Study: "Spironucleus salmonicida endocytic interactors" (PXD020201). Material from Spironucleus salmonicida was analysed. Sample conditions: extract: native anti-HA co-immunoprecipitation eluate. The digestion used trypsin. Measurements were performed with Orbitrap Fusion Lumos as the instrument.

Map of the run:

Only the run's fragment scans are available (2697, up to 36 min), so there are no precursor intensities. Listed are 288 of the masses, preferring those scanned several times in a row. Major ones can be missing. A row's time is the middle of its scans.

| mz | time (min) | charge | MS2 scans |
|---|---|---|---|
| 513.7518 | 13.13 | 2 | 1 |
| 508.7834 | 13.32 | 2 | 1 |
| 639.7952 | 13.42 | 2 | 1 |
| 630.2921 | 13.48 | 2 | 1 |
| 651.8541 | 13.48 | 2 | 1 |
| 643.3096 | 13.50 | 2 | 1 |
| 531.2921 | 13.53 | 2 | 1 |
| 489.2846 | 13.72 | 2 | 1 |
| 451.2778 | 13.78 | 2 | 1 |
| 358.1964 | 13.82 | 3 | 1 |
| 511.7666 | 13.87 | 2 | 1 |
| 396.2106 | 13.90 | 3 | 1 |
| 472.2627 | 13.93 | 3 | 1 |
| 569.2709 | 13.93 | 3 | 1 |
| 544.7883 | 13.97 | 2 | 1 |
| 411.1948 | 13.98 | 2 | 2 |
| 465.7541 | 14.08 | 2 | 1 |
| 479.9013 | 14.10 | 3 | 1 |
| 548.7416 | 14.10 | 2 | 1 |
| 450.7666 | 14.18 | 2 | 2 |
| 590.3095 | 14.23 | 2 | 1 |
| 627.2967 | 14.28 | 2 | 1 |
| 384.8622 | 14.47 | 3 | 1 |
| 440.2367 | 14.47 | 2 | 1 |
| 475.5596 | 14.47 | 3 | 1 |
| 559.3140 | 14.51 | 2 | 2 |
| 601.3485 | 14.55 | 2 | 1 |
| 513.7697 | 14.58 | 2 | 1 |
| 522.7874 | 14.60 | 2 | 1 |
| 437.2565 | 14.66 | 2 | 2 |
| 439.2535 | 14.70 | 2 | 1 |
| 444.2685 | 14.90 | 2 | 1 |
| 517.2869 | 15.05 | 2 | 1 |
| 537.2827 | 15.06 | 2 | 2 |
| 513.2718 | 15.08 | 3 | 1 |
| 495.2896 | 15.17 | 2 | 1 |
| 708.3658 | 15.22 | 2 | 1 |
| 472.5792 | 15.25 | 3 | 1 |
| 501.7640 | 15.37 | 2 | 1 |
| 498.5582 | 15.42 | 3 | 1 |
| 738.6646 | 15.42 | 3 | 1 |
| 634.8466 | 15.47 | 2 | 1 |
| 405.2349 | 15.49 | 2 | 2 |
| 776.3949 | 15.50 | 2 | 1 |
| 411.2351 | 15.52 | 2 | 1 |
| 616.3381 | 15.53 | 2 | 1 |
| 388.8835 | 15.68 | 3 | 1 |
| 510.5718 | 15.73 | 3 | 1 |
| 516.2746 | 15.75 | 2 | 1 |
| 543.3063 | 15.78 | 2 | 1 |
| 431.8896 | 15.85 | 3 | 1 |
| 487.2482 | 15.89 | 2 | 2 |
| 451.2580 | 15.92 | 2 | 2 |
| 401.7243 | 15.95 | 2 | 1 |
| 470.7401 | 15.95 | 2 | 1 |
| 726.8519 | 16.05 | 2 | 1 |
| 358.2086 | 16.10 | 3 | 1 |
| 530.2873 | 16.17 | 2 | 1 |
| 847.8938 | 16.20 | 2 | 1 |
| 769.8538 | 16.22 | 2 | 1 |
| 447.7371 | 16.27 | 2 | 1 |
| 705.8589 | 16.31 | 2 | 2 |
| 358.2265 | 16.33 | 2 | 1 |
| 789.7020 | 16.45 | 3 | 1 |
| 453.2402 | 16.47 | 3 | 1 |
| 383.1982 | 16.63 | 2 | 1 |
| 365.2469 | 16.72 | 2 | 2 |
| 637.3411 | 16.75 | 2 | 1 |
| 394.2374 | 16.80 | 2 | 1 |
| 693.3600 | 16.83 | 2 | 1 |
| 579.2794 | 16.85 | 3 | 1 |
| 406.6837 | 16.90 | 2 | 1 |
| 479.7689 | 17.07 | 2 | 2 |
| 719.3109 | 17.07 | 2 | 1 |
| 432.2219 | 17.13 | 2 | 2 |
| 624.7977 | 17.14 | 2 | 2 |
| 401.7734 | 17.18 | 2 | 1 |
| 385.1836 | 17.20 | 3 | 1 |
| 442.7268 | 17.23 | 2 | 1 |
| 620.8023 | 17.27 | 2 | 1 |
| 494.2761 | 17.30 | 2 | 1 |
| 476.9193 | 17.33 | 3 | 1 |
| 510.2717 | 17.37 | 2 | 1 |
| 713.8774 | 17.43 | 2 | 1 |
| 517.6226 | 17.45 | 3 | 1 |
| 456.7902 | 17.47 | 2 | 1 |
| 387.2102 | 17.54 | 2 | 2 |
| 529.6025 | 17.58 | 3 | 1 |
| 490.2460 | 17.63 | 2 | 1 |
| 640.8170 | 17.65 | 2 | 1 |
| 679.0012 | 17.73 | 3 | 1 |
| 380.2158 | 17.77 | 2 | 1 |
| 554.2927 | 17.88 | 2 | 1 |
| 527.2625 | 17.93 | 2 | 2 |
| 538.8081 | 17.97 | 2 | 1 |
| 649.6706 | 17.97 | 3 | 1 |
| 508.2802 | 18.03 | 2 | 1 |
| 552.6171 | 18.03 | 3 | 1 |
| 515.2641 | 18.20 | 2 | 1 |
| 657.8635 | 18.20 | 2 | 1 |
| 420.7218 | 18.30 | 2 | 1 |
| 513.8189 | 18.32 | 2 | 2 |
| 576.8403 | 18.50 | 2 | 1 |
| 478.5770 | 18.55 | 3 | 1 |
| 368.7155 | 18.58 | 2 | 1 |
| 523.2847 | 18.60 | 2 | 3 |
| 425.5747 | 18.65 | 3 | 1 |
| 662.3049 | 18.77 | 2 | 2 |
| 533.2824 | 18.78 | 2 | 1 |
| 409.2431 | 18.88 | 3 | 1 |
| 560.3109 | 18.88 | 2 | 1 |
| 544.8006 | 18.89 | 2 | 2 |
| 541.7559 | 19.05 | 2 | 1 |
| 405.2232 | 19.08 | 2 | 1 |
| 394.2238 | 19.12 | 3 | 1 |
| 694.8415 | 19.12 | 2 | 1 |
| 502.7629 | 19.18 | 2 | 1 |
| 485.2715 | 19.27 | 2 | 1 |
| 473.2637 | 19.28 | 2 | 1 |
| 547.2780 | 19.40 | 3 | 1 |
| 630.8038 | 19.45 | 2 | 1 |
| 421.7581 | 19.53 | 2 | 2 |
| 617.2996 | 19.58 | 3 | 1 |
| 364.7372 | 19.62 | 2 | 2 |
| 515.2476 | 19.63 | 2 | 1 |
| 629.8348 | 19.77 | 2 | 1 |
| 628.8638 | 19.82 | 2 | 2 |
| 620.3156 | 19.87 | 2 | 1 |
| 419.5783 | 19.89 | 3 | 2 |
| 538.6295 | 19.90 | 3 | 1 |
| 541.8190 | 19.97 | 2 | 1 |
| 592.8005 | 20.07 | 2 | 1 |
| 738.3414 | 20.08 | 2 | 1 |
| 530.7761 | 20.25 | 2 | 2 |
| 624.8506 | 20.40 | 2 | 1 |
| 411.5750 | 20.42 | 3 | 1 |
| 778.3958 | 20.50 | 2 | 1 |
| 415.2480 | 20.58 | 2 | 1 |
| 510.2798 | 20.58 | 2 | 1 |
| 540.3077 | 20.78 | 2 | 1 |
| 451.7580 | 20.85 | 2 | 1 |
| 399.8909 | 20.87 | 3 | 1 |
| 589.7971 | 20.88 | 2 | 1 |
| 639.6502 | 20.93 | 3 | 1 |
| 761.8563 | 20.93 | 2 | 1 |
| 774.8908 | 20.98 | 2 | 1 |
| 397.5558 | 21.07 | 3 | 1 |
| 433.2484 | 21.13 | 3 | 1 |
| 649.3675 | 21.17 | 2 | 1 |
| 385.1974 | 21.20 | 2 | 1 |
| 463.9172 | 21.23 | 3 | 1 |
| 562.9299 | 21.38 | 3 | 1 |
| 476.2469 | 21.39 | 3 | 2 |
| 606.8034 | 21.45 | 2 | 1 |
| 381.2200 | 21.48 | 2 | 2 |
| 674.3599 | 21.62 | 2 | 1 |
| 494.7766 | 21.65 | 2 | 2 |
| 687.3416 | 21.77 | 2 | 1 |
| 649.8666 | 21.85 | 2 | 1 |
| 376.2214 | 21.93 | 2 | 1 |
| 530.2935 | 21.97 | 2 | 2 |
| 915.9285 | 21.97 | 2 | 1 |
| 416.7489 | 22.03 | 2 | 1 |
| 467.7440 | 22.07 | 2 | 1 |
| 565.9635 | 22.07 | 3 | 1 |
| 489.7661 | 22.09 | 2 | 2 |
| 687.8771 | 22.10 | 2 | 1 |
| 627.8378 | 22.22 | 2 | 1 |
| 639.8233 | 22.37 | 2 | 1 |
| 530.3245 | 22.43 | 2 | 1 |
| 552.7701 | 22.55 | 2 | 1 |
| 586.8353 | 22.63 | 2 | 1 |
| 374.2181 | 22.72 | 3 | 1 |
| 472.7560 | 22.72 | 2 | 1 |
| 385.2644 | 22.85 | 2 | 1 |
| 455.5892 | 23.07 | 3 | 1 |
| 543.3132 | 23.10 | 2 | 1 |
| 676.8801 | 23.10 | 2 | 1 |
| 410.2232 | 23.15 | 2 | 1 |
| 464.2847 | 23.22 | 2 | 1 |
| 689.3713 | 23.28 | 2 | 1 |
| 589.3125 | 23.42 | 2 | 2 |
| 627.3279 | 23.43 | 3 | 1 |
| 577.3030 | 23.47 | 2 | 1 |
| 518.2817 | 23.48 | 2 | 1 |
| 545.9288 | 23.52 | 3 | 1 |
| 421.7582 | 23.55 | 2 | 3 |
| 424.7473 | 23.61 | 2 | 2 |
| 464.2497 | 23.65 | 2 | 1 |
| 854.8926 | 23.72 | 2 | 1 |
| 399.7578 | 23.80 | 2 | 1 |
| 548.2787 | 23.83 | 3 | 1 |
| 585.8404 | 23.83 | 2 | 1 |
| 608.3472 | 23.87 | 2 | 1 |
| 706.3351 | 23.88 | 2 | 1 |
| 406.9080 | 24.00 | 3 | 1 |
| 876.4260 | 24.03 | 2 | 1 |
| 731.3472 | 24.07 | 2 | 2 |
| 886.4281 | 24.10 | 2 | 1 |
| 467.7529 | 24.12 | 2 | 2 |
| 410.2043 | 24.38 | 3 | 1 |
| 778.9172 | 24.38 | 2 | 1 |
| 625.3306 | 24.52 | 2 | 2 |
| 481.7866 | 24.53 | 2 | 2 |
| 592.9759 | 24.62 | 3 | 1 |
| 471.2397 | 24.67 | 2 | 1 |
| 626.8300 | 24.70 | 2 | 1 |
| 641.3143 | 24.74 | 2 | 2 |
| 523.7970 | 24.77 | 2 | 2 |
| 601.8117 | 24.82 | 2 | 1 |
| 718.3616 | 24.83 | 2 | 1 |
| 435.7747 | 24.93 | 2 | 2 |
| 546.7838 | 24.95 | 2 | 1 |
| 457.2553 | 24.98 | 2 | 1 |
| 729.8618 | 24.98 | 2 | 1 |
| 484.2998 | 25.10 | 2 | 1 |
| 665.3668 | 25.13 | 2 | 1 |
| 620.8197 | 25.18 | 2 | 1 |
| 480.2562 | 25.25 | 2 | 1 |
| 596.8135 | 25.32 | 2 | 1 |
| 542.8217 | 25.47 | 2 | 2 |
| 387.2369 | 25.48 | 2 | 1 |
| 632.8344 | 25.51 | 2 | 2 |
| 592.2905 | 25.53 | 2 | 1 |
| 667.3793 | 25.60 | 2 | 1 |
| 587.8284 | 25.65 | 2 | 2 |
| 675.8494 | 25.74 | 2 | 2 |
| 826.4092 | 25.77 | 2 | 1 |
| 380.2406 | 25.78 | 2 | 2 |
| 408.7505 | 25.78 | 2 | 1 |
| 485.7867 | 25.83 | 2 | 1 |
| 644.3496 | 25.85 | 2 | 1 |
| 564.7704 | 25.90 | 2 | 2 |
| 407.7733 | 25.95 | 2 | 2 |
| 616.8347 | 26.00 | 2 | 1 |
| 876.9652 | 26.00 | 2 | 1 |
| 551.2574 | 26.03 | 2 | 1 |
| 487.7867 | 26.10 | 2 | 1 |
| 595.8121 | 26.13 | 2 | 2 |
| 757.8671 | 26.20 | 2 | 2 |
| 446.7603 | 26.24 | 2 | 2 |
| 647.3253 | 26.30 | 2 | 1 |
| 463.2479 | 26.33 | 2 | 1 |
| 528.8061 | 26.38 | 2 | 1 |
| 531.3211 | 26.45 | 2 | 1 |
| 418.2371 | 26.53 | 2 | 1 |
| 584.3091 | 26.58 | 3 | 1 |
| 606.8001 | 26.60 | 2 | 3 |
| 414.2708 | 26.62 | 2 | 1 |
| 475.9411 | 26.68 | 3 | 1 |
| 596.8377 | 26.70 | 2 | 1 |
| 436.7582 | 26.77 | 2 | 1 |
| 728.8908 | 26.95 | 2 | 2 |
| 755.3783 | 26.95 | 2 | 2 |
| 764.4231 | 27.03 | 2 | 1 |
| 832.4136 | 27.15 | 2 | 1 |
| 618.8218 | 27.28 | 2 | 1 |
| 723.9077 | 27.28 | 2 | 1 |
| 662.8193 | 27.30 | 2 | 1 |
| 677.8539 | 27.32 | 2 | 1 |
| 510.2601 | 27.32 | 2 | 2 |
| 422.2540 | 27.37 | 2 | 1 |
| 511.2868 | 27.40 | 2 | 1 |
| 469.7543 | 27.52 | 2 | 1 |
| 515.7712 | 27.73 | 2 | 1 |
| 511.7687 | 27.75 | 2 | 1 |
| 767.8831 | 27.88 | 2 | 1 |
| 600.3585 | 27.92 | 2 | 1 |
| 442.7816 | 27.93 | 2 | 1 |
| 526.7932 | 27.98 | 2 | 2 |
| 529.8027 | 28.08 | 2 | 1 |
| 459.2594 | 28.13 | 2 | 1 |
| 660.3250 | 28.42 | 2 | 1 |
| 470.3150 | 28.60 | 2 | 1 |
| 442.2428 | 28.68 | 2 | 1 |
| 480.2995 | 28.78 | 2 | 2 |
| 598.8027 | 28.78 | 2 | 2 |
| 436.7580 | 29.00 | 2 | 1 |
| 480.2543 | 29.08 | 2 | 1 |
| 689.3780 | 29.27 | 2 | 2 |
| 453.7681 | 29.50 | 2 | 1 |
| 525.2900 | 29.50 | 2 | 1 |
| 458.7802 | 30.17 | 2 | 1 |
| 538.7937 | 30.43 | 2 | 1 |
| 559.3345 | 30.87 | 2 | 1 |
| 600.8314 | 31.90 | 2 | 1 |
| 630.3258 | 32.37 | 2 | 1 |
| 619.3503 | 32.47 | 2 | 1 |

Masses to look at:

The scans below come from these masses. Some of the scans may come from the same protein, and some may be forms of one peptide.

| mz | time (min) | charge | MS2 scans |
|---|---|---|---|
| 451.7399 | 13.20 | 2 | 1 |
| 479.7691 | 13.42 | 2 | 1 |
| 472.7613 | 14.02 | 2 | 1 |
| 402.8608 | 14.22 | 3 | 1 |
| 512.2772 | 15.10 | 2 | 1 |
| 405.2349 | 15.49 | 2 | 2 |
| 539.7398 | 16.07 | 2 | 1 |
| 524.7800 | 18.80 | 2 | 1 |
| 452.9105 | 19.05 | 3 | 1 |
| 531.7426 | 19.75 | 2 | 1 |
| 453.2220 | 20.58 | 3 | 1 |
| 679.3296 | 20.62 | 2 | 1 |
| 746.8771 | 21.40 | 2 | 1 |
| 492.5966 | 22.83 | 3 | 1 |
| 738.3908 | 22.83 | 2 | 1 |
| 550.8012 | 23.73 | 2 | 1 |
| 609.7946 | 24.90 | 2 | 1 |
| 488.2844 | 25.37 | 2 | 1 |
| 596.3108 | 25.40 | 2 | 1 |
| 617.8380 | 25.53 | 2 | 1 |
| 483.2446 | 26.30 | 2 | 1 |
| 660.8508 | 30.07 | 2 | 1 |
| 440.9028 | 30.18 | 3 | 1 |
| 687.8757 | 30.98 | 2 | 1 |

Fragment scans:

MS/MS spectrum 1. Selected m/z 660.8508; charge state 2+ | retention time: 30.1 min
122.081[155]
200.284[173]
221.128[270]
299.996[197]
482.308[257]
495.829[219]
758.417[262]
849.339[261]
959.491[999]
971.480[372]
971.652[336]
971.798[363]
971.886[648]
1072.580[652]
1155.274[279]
Hits:
#1 TFISNFEPIPR (prob. 0.90)
Matched peaks: 221.13 = a2; 482.31 = y4; 758.42 = y6; 959.49 = y8; 1072.58 = y9

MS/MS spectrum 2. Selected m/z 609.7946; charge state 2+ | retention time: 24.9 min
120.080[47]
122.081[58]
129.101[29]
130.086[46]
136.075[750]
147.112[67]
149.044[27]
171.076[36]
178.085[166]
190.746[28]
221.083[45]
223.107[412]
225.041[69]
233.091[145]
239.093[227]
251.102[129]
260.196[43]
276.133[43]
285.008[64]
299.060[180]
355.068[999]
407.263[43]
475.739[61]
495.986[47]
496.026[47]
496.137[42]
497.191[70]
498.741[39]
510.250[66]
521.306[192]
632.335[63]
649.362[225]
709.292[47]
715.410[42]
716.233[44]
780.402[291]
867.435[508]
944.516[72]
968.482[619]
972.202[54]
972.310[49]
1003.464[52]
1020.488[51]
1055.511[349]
Hits:
#1 YSTSMQNFIK (prob. 0.99)
Matched peaks: 120.08 = imm. F; 129.10 = y1-H2O; 130.09 = y1-NH3; 136.08 = imm. Y; 147.11 = y1; 223.11 = a2; 233.09 = b2-H2O; 251.10 = b2; 260.20 = y2; 407.26 = y3; 475.74 = y8-H2O^2+; 521.31 = y4; 632.34 = y5-NH3; 649.36 = y5; 780.40 = y6; 867.44 = y7; 968.48 = y8; 1055.51 = y9

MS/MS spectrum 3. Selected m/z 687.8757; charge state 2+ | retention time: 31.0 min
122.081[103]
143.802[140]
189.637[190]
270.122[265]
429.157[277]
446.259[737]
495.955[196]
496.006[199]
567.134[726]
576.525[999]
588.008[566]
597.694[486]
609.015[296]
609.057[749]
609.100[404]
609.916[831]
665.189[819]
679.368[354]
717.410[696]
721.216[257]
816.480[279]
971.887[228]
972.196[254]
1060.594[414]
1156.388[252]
Hits:
#1 QWMIVGTLPTTK (prob. 0.90)
Matched peaks: 429.16 = b3-NH3; 446.26 = y4; 679.37 = prec-NH3^2+; 717.41 = y7; 816.48 = y8; 1060.59 = y10

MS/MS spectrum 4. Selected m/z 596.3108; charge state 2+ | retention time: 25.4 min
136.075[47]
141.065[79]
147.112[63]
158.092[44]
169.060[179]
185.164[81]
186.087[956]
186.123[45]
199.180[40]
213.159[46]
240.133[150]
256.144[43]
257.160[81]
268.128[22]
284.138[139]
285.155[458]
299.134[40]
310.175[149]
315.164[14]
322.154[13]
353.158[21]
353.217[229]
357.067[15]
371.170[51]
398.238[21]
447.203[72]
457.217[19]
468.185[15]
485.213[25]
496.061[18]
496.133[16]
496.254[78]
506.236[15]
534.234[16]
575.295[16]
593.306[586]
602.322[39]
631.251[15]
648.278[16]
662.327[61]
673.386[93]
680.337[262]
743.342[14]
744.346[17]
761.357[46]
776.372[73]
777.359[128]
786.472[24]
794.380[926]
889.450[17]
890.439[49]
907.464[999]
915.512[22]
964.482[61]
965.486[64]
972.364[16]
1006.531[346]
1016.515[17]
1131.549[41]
Hits:
#1 ANVINSPWYK (prob. 0.99)
Matched peaks: 136.08 = imm. Y; 147.11 = y1; 158.09 = a2; 169.06 = b2-NH3; 185.16 = int. VI-CO; 186.09 = b2; 213.16 = int. VI; 256.14 = int. PW-CO; 257.16 = a3; 268.13 = b3-NH3; 284.14 = int. PW; 285.16 = b3; 299.13 = int. NSP; 310.18 = y2; 315.16 = int. INS; 353.16 = int. SPW-H2O; 371.17 = int. SPW; 398.24 = b4; 447.20 = int. PWY; 485.21 = int. NSPW; 496.25 = y3; 534.23 = int. SPWY; 575.30 = y4-H2O; 593.31 = y4; 662.33 = y5-H2O; 680.34 = y5; 776.37 = y6-H2O; 777.36 = y6-NH3; 794.38 = y6; 889.45 = y7-H2O; 890.44 = y7-NH3; 907.46 = y7; 1006.53 = y8

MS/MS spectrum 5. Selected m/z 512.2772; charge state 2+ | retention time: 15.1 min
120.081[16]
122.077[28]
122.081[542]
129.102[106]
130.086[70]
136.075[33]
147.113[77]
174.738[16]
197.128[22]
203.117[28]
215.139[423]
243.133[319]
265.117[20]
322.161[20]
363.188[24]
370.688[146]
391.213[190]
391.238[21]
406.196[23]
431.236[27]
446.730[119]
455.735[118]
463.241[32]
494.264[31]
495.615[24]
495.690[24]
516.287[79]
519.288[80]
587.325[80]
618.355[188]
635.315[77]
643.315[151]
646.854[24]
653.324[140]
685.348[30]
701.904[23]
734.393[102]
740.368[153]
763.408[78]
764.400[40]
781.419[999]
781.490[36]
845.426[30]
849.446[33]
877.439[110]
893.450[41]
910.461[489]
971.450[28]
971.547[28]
Hits:
#1 LEYVRSEK (prob. 0.99)
Matched peaks: 129.10 = y1-H2O; 130.09 = y1-NH3; 136.08 = imm. Y; 147.11 = y1; 215.14 = a2; 243.13 = b2; 363.19 = y3; 391.21 = y6^2+; 406.20 = b3; 446.73 = y7-H2O^2+; 455.74 = y7^2+; 519.29 = y4; 618.36 = y5; 763.41 = y6-H2O; 781.42 = y6; 849.45 = a7; 877.44 = b7; 910.46 = y7
Further peaks fit a co-eluting peptide: IQDKEAIPPDQQR/3 at m/z 513.27, with 431.24 = y3; 643.32 = y5; 685.35 = b6; 740.37 = y6

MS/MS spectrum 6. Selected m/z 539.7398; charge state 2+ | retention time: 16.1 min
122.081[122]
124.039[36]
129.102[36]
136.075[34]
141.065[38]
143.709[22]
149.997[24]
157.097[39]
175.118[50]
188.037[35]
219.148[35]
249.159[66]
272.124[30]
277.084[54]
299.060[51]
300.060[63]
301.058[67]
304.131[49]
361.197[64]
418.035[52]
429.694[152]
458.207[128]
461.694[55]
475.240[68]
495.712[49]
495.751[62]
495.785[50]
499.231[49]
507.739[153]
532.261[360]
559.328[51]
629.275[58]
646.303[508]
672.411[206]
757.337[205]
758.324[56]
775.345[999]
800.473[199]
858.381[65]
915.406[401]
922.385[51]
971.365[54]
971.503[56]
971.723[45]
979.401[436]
Hits:
#1 VGM[Oxidation]ENGNWR (prob. 0.99)
Matched peaks: 129.10 = a2; 157.10 = b2; 175.12 = y1; 277.08 = int. M[Oxidation]E; 304.13 = b3; 361.20 = y2; 429.69 = y7-CH4SO^2+; 461.69 = y7^2+; 475.24 = y3; 507.74 = prec-CH4SO^2+; 532.26 = y4; 629.28 = y5-NH3; 646.30 = y5; 757.34 = y6-H2O; 758.32 = y6-NH3; 775.35 = y6; 858.38 = y7-CH4SO; 915.41 = y8-CH4SO; 922.39 = y7; 979.40 = y8

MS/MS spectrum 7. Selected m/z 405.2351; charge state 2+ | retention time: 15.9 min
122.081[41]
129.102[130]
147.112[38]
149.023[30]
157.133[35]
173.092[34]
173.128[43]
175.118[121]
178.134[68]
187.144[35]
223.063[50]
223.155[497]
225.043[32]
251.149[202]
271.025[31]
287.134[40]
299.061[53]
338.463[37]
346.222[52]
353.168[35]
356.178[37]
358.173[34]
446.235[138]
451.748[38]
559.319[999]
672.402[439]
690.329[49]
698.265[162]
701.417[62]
Hits:
#1 HILAAER (prob. 0.99)
Matched peaks: 175.12 = y1; 223.16 = a2; 251.15 = b2; 287.13 = y2-NH3; 346.22 = b3-H2O; 358.17 = y3-NH3; 446.24 = y4; 559.32 = y5; 672.40 = y6

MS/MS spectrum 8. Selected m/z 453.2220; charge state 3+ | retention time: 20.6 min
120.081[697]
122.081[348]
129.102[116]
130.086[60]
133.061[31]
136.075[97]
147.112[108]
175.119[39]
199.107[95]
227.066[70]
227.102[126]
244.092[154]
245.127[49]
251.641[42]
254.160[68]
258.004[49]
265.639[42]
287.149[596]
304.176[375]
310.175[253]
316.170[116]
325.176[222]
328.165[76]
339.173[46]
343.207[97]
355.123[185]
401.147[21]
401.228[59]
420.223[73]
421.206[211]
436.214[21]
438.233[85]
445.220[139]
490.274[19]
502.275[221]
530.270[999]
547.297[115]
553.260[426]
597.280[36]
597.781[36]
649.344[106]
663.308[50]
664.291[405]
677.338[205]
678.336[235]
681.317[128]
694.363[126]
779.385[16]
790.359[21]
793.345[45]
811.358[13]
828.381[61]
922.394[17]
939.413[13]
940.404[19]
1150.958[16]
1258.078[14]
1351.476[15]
Hits:
#1 FRPEFQDQYK (prob. 0.99)
Matched peaks: 120.08 = imm. F; 129.10 = y1-H2O; 130.09 = y1-NH3; 136.08 = imm. Y; 147.11 = y1; 199.11 = int. PE-CO; 227.10 = int. PE; 244.09 = int. QD; 254.16 = int. RP; 265.64 = b4^2+; 287.15 = b2-NH3; 304.18 = b2; 310.18 = y2; 339.17 = b5^2+; 401.23 = b3; 420.22 = y3-H2O; 421.21 = y3-NH3; 438.23 = y3; 502.28 = a4; 530.27 = b4; 553.26 = y4; 649.34 = a5; 663.31 = y5-H2O; 664.29 = y5-NH3; 677.34 = b5; 681.32 = y5; 811.36 = y6-NH3; 828.38 = y6; 939.41 = y7-H2O; 940.40 = y7-NH3

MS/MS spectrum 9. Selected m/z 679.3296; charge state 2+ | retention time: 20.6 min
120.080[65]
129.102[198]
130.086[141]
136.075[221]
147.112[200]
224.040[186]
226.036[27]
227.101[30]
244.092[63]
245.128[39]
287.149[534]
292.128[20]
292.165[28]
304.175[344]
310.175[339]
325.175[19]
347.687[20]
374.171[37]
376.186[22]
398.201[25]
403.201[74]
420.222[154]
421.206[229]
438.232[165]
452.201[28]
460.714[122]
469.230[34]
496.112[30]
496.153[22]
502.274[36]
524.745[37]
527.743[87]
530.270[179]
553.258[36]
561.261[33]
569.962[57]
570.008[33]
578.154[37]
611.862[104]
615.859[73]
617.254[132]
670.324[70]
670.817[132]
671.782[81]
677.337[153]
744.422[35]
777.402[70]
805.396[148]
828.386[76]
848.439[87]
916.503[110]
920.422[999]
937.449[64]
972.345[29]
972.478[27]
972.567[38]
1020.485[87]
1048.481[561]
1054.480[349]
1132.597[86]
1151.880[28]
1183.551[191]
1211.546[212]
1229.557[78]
Same neutral mass as scan 8, in a different charge state and at about the same time. Shared peaks include that scan's b2, b4, b5, y1, y2, y3, y4 and y6.
Hits:
#1 FRPEFQDQYK (prob. 0.99)
Matched peaks: 120.08 = imm. F; 129.10 = y1-H2O; 130.09 = y1-NH3; 136.08 = imm. Y; 147.11 = y1; 227.10 = int. PE; 244.09 = int. QD; 287.15 = b2-NH3; 292.13 = int. QY; 292.17 = y2-H2O; 304.18 = b2; 310.18 = y2; 374.17 = int. PEF; 403.20 = b6^2+; 420.22 = y3-H2O; 421.21 = y3-NH3; 438.23 = y3; 452.20 = b7-NH3^2+; 460.71 = b7^2+; 502.27 = a4; 524.75 = b8^2+; 527.74 = y8^2+; 530.27 = b4; 553.26 = y4; 617.25 = int. PEFQD; 670.32 = prec-H2O^2+; 670.82 = prec-NH3^2+; 677.34 = b5; 777.40 = a6; 805.40 = b6; 828.39 = y6; 920.42 = b7; 1020.49 = a8; 1048.48 = b8; 1054.48 = y8; 1183.55 = a9; 1211.55 = b9

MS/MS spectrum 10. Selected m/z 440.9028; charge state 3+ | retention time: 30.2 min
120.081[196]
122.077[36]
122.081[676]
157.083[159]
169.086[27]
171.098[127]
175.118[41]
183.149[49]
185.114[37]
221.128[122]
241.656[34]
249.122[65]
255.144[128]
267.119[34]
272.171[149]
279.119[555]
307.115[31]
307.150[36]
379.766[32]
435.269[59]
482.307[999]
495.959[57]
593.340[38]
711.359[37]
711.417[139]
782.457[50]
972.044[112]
Hits:
#1 TFISNFEPIPR (prob. 0.90)
Matched peaks: 120.08 = imm. F; 175.12 = y1; 221.13 = a2; 241.66 = y4^2+; 249.12 = b2; 255.14 = y2-NH3; 272.17 = y2; 482.31 = y4; 593.34 = y5-H2O

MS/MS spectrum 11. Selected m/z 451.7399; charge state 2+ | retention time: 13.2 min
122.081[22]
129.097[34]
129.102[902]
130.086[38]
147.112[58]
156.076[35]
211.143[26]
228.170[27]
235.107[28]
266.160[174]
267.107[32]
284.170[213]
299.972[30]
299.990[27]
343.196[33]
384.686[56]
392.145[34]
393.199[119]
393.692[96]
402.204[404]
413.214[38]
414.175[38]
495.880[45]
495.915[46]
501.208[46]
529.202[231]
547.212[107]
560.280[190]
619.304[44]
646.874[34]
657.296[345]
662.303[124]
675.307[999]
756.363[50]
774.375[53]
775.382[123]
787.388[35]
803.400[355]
Hits:
#1 VKDFEHK (prob. 0.99)
Matched peaks: 129.10 = y1-H2O; 130.09 = y1-NH3; 147.11 = y1; 211.14 = b2-NH3; 228.17 = b2; 266.16 = y2-H2O; 267.11 = int. EH; 284.17 = y2; 343.20 = b3; 392.15 = int. DFE; 393.20 = y6-H2O^2+; 393.69 = y6-NH3^2+; 402.20 = y6^2+; 413.21 = y3; 414.18 = int. FEH; 529.20 = int. DFEH; 560.28 = y4; 619.30 = b5; 657.30 = y5-H2O; 675.31 = y5; 756.36 = b6; 803.40 = y6

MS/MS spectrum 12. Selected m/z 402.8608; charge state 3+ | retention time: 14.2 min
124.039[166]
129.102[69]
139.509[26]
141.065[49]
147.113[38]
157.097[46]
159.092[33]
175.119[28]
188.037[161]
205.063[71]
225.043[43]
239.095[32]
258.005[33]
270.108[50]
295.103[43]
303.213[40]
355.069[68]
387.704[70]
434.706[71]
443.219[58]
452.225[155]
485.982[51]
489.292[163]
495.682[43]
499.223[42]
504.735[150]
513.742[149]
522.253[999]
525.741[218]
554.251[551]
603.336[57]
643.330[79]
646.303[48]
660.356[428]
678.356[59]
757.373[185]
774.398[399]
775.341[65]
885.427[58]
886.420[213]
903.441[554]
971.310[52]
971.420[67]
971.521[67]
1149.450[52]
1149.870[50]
Compared with scan 6, the neutral mass is about 128.10 Da heavier. The peaks in common include that scan's b2. Shifted by that mass: scan 6's y1 to 303.21 (y2 here), y2 to 489.29 (y3 here), y3 to 603.34 (y4 here), y4 to 660.36 (y5 here), y5 to 774.40 (y6 here).
Hits:
#1 VGM[Oxidation]ENGNWRK (prob. 0.99)
Matched peaks: 129.10 = a2; 147.11 = y1; 157.10 = b2; 159.09 = imm. W; 205.06 = int. GM[Oxidation]; 303.21 = y2; 387.70 = y6^2+; 443.22 = y7-H2O^2+; 452.23 = y7^2+; 489.29 = y3; 522.25 = y9-CH4SO^2+; 525.74 = y8^2+; 554.25 = y9^2+; 603.34 = y4; 643.33 = y5-NH3; 660.36 = y5; 757.37 = y6-NH3; 774.40 = y6; 885.43 = y7-H2O; 886.42 = y7-NH3; 903.44 = y7

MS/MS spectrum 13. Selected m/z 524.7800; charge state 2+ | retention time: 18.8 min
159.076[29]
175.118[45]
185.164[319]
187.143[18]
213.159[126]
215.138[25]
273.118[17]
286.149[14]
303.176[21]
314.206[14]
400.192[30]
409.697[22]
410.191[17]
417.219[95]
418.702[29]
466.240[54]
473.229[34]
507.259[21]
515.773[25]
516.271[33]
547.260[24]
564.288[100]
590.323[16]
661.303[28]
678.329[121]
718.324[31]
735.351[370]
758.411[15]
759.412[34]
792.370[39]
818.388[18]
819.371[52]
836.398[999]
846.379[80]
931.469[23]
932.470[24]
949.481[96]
Hits:
#1 VLTGNFNQR (prob. 0.99)
Matched peaks: 159.08 = int. TG; 175.12 = y1; 185.16 = a2; 187.14 = int. LT-CO; 213.16 = b2; 215.14 = int. LT; 273.12 = int. TGN; 286.15 = y2-NH3; 303.18 = y2; 314.21 = b3; 400.19 = y3-NH3; 409.70 = y7-H2O^2+; 410.19 = y7-NH3^2+; 417.22 = y3; 418.70 = y7^2+; 466.24 = y8-H2O^2+; 515.77 = prec-H2O^2+; 516.27 = prec-NH3^2+; 547.26 = y4-NH3; 564.29 = y4; 661.30 = y5-NH3; 678.33 = y5; 718.32 = y6-NH3; 735.35 = y6; 818.39 = y7-H2O; 819.37 = y7-NH3; 836.40 = y7; 931.47 = y8-H2O; 932.47 = y8-H2O 13C; 949.48 = y8

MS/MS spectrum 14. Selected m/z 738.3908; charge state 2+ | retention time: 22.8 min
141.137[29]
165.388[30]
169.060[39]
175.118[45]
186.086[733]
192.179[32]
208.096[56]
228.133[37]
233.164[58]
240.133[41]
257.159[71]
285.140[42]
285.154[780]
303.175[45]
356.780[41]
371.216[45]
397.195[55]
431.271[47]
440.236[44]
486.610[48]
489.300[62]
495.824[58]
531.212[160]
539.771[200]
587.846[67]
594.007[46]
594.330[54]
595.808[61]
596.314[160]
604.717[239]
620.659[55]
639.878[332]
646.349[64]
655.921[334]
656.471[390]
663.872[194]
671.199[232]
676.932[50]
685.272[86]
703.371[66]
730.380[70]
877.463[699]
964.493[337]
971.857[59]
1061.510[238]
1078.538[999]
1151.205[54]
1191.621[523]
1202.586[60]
Relative to scan 4, the neutral mass is about 284.16 Da heavier. The peaks in common include that scan's b2 and b3. Moved by the same mass: that scan's y1 to 431.27 (y3 here), y2 to 594.33 (y4 here), y4 to 877.46 (y6 here), y5 to 964.49 (y7 here), y6 to 1078.54 (y8 here).
Hits:
#1 ANVINSPWYKQR (prob. 0.99)
Matched peaks: 169.06 = b2-NH3; 175.12 = y1; 186.09 = b2; 228.13 = int. IN; 257.16 = a3; 285.15 = b3; 303.18 = y2; 431.27 = y3; 539.77 = y8^2+; 594.33 = y4; 596.31 = y9^2+; 877.46 = y6; 964.49 = y7; 1061.51 = y8-NH3; 1078.54 = y8; 1191.62 = y9

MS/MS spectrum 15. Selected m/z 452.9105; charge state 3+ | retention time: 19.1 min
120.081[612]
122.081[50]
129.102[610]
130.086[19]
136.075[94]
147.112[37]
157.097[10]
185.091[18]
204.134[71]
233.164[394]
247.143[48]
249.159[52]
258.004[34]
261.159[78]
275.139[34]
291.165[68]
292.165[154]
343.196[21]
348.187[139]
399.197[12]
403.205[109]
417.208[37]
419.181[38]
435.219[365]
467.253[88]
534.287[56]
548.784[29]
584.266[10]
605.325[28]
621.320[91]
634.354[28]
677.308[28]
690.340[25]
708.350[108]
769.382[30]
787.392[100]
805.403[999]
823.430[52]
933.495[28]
Hits:
#1 FLYKPSSVSGSGK (prob. 0.99)
Matched peaks: 120.08 = imm. F; 129.10 = y1-H2O; 130.09 = y1-NH3; 136.08 = imm. Y; 147.11 = y1; 157.10 = int. PS-CO; 185.09 = int. PS; 204.13 = y2; 233.16 = a2; 261.16 = b2; 291.17 = y3; 292.17 = int. YK; 348.19 = y4; 403.21 = y9^2+; 417.21 = y5-H2O; 435.22 = y5; 467.25 = y10^2+; 534.29 = y6; 548.78 = y11^2+; 605.33 = y12^2+; 621.32 = y7; 690.34 = y8-H2O; 708.35 = y8; 787.39 = y9-H2O; 805.40 = y9; 823.43 = b7; 933.50 = y10

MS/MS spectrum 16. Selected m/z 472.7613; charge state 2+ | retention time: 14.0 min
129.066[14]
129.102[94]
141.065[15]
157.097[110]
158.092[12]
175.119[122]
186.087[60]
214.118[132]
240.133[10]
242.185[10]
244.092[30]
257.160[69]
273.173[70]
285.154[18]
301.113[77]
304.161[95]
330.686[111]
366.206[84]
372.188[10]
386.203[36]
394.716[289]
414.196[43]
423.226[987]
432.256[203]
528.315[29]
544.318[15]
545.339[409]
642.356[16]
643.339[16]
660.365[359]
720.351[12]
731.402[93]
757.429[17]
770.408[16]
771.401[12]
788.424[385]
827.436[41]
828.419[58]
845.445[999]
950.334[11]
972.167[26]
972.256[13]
Hits:
#1 VGGADLKER (prob. 0.99)
Matched peaks: 129.07 = int. GA; 129.10 = a2; 157.10 = b2; 158.09 = y1-NH3; 175.12 = y1; 186.09 = int. GGA; 214.12 = b3; 242.19 = int. LK; 244.09 = int. GAD; 257.16 = a4; 273.17 = y4^2+; 285.15 = b4; 301.11 = int. GGAD; 304.16 = y2; 330.69 = y5^2+; 366.21 = y6^2+; 386.20 = y7-NH3^2+; 394.72 = y7^2+; 423.23 = y8^2+; 432.26 = y3; 528.32 = y4-NH3; 545.34 = y4; 642.36 = y5-H2O; 643.34 = y5-NH3; 660.37 = y5; 731.40 = y6; 770.41 = b8; 771.40 = y7-NH3; 788.42 = y7; 827.44 = y8-H2O; 828.42 = y8-NH3; 845.45 = y8

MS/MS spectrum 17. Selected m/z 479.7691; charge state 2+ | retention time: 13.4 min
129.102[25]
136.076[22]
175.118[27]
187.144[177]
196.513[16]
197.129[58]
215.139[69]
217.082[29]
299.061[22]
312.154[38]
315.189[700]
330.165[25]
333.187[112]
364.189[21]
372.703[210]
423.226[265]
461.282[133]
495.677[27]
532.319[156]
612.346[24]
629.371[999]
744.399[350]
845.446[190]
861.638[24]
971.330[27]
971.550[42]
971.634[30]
Hits:
#1 ITDPAKGTR (prob. 0.99)
Matched peaks: 175.12 = y1; 187.14 = a2; 197.13 = b2-H2O; 215.14 = b2; 217.08 = int. TD; 312.15 = b3-H2O; 315.19 = y6^2+; 330.17 = b3; 333.19 = y3; 364.19 = y7-NH3^2+; 372.70 = y7^2+; 423.23 = y8^2+; 461.28 = y4; 532.32 = y5; 612.35 = y6-NH3; 629.37 = y6; 744.40 = y7; 845.45 = y8

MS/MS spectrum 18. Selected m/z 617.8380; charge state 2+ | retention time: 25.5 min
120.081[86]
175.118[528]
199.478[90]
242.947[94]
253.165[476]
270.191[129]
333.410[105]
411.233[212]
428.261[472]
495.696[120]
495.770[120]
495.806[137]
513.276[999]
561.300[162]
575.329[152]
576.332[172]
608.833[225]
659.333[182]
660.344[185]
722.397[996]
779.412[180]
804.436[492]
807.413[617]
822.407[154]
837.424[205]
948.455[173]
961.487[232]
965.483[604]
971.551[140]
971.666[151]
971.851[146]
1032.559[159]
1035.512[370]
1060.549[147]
Hits:
#1 LRQDFFPGVR (prob. 0.99)
Matched peaks: 120.08 = imm. F; 175.12 = y1; 253.17 = b2-NH3; 270.19 = b2; 411.23 = y4-NH3; 428.26 = y4; 513.28 = b4; 561.30 = y9^2+; 575.33 = y5; 608.83 = prec-H2O^2+; 660.34 = b5; 722.40 = y6; 807.41 = b6; 837.42 = y7; 948.46 = y8-NH3; 961.49 = b8; 965.48 = y8; 1032.56 = a9; 1060.55 = b9

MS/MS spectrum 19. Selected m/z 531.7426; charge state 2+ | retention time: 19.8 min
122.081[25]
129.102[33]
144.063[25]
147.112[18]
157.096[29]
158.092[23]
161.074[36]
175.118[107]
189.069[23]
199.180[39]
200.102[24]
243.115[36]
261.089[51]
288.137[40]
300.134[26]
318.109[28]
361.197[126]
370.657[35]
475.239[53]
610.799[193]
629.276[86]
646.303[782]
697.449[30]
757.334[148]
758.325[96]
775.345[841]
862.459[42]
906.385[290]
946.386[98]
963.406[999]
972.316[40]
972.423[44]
Relative to scan 6, this peptide measures about 15.99 Da lighter. Recurring here: scan 6's b2, y1, y2, y3, y5 and y6. Moved by the same mass: that scan's b3 to 288.14, y7 to 906.39, y8 to 963.41.
Hits:
#1 VGMENGNWR (prob. 0.99)
Matched peaks: 129.10 = a2; 157.10 = b2; 158.09 = y1-NH3; 161.07 = int. GM-CO; 175.12 = y1; 189.07 = int. GM; 261.09 = int. ME; 288.14 = b3; 318.11 = int. GME; 361.20 = y2; 475.24 = y3; 629.28 = y5-NH3; 646.30 = y5; 757.33 = y6-H2O; 758.33 = y6-NH3; 775.35 = y6; 906.39 = y7; 946.39 = y8-NH3; 963.41 = y8

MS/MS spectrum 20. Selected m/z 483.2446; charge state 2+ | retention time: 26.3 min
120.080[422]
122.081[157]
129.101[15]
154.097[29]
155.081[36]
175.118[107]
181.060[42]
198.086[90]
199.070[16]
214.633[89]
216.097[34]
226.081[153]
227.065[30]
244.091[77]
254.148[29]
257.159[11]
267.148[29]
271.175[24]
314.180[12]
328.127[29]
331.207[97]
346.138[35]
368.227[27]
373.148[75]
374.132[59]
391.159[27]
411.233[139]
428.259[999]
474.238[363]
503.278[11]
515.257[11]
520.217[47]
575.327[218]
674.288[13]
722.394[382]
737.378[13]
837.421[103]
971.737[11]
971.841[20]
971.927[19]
Relative to scan 18, this peptide measures about 269.19 Da lighter. Shared peaks include scan 18's y1, y4, y5, y6 and y7. Moved by the same mass: scan 18's b4 to 244.09 (b2 here), b5 to 391.16 (b3 here).
Hits:
#1 QDFFPGVR (prob. 0.99)
Matched peaks: 120.08 = imm. F; 155.08 = int. PG; 175.12 = y1; 214.63 = y4^2+; 216.10 = a2; 226.08 = b2-H2O; 227.07 = b2-NH3; 244.09 = b2; 254.15 = int. PGV; 257.16 = y2-NH3; 314.18 = y3-NH3; 331.21 = y3; 373.15 = b3-H2O; 374.13 = b3-NH3; 391.16 = b3; 411.23 = y4-NH3; 428.26 = y4; 474.24 = prec-H2O^2+; 520.22 = b4-H2O; 575.33 = y5; 674.29 = b6-H2O; 722.39 = y6; 837.42 = y7

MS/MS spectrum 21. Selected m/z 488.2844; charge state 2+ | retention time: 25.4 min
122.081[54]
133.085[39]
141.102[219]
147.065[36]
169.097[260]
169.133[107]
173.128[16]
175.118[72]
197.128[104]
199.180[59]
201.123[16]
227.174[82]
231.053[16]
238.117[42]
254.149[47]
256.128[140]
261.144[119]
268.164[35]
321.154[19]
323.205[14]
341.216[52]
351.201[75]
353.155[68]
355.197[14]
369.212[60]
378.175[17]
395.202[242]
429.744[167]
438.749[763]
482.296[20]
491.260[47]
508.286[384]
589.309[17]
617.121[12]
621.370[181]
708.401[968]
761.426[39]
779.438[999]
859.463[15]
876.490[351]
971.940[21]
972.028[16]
Hits:
#1 VPASILGYR (prob. 0.99)
Matched peaks: 141.10 = int. PA-CO; 169.10 = int. PA; 169.13 = a2; 173.13 = int. SI-CO; 175.12 = y1; 197.13 = b2; 199.18 = int. IL-CO; 201.12 = int. SI; 227.17 = int. IL; 238.12 = int. PAS-H2O; 256.13 = int. PAS; 268.16 = b3; 321.15 = y2-NH3; 355.20 = b4; 369.21 = int. PASI; 378.18 = y3-NH3; 395.20 = y3; 429.74 = y8-H2O^2+; 438.75 = y8^2+; 482.30 = int. PASIL; 491.26 = y4-NH3; 508.29 = y4; 621.37 = y5; 708.40 = y6; 761.43 = y7-H2O; 779.44 = y7; 859.46 = y8-NH3; 876.49 = y8

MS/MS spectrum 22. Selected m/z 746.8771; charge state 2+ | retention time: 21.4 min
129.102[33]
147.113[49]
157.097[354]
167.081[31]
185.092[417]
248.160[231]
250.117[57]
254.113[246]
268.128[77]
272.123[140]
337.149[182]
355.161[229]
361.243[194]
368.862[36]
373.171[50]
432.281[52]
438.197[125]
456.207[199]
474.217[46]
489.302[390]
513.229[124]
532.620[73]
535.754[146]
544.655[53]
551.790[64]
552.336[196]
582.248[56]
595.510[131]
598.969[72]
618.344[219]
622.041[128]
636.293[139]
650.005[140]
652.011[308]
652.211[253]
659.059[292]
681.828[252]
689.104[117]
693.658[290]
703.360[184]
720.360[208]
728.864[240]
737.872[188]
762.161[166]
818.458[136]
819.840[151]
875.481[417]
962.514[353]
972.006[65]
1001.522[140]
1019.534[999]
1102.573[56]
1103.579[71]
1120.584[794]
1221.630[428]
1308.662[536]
Hits:
#1 SPSTTGSGSLEGALTK (prob. 0.99)
Matched peaks: 129.10 = y1-H2O; 147.11 = y1; 157.10 = a2; 167.08 = b2-H2O; 185.09 = b2; 248.16 = y2; 254.11 = b3-H2O; 272.12 = b3; 355.16 = b4-H2O; 361.24 = y3; 373.17 = b4; 432.28 = y4; 456.21 = b5-H2O; 474.22 = b5; 489.30 = y5; 513.23 = b6-H2O; 551.79 = y12-H2O^2+; 618.34 = y6; 703.36 = y15^2+; 737.87 = prec-H2O^2+; 818.46 = y8; 875.48 = y9; 962.51 = y10; 1001.52 = y11-H2O; 1019.53 = y11; 1102.57 = y12-H2O; 1103.58 = y12-H2O 13C; 1120.58 = y12; 1221.63 = y13; 1308.66 = y14

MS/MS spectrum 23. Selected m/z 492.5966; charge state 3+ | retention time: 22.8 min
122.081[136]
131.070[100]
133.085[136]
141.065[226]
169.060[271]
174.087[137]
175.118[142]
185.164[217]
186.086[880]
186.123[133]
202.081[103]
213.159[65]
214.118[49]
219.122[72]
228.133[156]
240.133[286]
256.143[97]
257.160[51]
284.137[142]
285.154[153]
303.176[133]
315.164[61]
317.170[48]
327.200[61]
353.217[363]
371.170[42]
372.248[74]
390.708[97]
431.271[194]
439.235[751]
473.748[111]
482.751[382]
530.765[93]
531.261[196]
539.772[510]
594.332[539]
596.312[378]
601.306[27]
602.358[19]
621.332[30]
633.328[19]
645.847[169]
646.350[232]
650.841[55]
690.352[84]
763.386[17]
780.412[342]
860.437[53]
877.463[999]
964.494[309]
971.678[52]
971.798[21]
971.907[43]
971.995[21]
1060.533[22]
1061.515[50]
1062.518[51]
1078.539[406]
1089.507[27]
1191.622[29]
The same neutral mass as scan 14, at another charge and at about the same time. Recurring here: scan 14's y3, y4, y6, y7, y8, y8^2+, y9 and y9^2+.
Hits:
#1 ANVINSPWYKQR (prob. 0.99)
Matched peaks: 169.06 = b2-NH3; 174.09 = int. NS-CO; 175.12 = y1; 185.16 = int. VI-CO; 186.09 = b2; 186.12 = int. NV-CO; 202.08 = int. NS; 213.16 = int. VI; 214.12 = int. NV; 228.13 = int. IN; 256.14 = int. PW-CO; 257.16 = a3; 284.14 = int. PW; 285.15 = b3; 303.18 = y2; 315.16 = int. INS; 327.20 = int. NVI; 371.17 = int. SPW; 390.71 = y5^2+; 431.27 = y3; 439.24 = y6^2+; 473.75 = y7-H2O^2+; 482.75 = y7^2+; 530.77 = y8-H2O^2+; 531.26 = y8-NH3^2+; 539.77 = y8^2+; 594.33 = y4; 596.31 = y9^2+; 645.85 = y10^2+; 646.35 = y10^2+ 13C; 763.39 = y5-NH3; 780.41 = y5; 860.44 = y6-NH3; 877.46 = y6; 964.49 = y7; 1060.53 = y8-H2O; 1061.52 = y8-NH3; 1062.52 = y8-NH3 13C; 1078.54 = y8; 1191.62 = y9

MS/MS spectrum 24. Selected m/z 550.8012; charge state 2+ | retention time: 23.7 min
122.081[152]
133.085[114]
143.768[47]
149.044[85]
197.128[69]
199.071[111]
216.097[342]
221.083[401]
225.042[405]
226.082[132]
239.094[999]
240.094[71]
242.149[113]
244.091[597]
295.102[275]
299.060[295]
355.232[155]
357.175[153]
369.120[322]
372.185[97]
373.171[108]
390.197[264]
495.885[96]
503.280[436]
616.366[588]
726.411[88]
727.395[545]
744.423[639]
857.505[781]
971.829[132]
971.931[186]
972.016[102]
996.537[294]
Hits:
#1 NEIQLLQDK (prob. 0.99)
Matched peaks: 216.10 = a2; 226.08 = b2-H2O; 242.15 = int. IQ; 244.09 = b2; 355.23 = int. IQL; 357.18 = b3; 372.19 = y3-H2O; 373.17 = y3-NH3; 390.20 = y3; 503.28 = y4; 616.37 = y5; 726.41 = y6-H2O; 727.40 = y6-NH3; 744.42 = y6; 857.51 = y7

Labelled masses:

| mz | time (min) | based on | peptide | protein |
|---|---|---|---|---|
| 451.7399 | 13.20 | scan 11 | VKDFEHK | PPi-type phosphoenolpyruvate carboxykinase lobe 2 domain-containing protein (A0A9P8LLR9) |
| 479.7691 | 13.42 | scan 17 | ITDPAKGTR | PPi-type phosphoenolpyruvate carboxykinase lobe 2 domain-containing protein (A0A9P8LLR9) |
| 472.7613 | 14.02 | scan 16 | VGGADLKER | PPi-type phosphoenolpyruvate carboxykinase lobe 2 domain-containing protein (A0A9P8LLR9) |
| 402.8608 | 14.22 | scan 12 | VGM[Oxidation]ENGNWRK | PPi-type phosphoenolpyruvate carboxykinase lobe 2 domain-containing protein (A0A9P8LLR9) |
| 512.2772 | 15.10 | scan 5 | LEYVRSEK | PPi-type phosphoenolpyruvate carboxykinase lobe 2 domain-containing protein (A0A9P8LLR9) |
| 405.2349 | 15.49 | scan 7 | HILAAER | PPi-type phosphoenolpyruvate carboxykinase lobe 2 domain-containing protein (A0A9P8LLR9) |
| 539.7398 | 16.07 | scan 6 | VGM[Oxidation]ENGNWR | PPi-type phosphoenolpyruvate carboxykinase lobe 2 domain-containing protein (A0A9P8LLR9) |
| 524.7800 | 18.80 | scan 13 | VLTGNFNQR | PPi-type phosphoenolpyruvate carboxykinase lobe 2 domain-containing protein (A0A9P8LLR9) |
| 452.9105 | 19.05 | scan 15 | FLYKPSSVSGSGK | PPi-type phosphoenolpyruvate carboxykinase lobe 2 domain-containing protein (A0A9P8LLR9) |
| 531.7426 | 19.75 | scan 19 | VGMENGNWR | PPi-type phosphoenolpyruvate carboxykinase lobe 2 domain-containing protein (A0A9P8LLR9) |
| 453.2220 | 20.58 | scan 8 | FRPEFQDQYK | PPi-type phosphoenolpyruvate carboxykinase lobe 2 domain-containing protein (A0A9P8LLR9) |
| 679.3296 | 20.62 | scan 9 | FRPEFQDQYK | PPi-type phosphoenolpyruvate carboxykinase lobe 2 domain-containing protein (A0A9P8LLR9) |
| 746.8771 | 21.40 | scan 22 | SPSTTGSGSLEGALTK | PPi-type phosphoenolpyruvate carboxykinase lobe 2 domain-containing protein (A0A9P8LLR9) |
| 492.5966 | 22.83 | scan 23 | ANVINSPWYKQR | PPi-type phosphoenolpyruvate carboxykinase lobe 2 domain-containing protein (A0A9P8LLR9) |
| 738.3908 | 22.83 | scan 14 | ANVINSPWYKQR | PPi-type phosphoenolpyruvate carboxykinase lobe 2 domain-containing protein (A0A9P8LLR9) |
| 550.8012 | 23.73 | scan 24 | NEIQLLQDK | PPi-type phosphoenolpyruvate carboxykinase lobe 2 domain-containing protein (A0A9P8LLR9) |
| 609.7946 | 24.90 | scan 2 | YSTSMQNFIK | PPi-type phosphoenolpyruvate carboxykinase lobe 2 domain-containing protein (A0A9P8LLR9) |
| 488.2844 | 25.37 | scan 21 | VPASILGYR | PPi-type phosphoenolpyruvate carboxykinase lobe 2 domain-containing protein (A0A9P8LLR9) |
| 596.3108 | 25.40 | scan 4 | ANVINSPWYK | PPi-type phosphoenolpyruvate carboxykinase lobe 2 domain-containing protein (A0A9P8LLR9) |
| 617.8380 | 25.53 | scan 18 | LRQDFFPGVR | PPi-type phosphoenolpyruvate carboxykinase lobe 2 domain-containing protein (A0A9P8LLR9) |
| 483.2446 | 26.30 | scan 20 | QDFFPGVR | PPi-type phosphoenolpyruvate carboxykinase lobe 2 domain-containing protein (A0A9P8LLR9) |
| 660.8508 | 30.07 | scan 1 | TFISNFEPIPR | PPi-type phosphoenolpyruvate carboxykinase lobe 2 domain-containing protein (A0A9P8LLR9) |
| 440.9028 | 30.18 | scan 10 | TFISNFEPIPR | PPi-type phosphoenolpyruvate carboxykinase lobe 2 domain-containing protein (A0A9P8LLR9) |
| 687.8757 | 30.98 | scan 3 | QWMIVGTLPTTK | PPi-type phosphoenolpyruvate carboxykinase lobe 2 domain-containing protein (A0A9P8LLR9) |

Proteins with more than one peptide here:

- Scans 1, 2, 3, 4, 5, 6, 7, 8, 9, 10, 11, 12, 13, 14, 15, 16, 17, 18, 19, 20, 21, 22, 23 and 24: 20 peptides of PPi-type phosphoenolpyruvate carboxykinase lobe 2 domain-containing protein (SS50377_28347, A0A9P8LLR9). These scans cover residues 526-550, 581-599, 607-613, 698-707, 710-719, 789-799, 815-824, 846-854, 947-962, 1036-1042, 1046-1054, 1151-1162, 1169-1177 and 1181-1197 of its 1215 residues.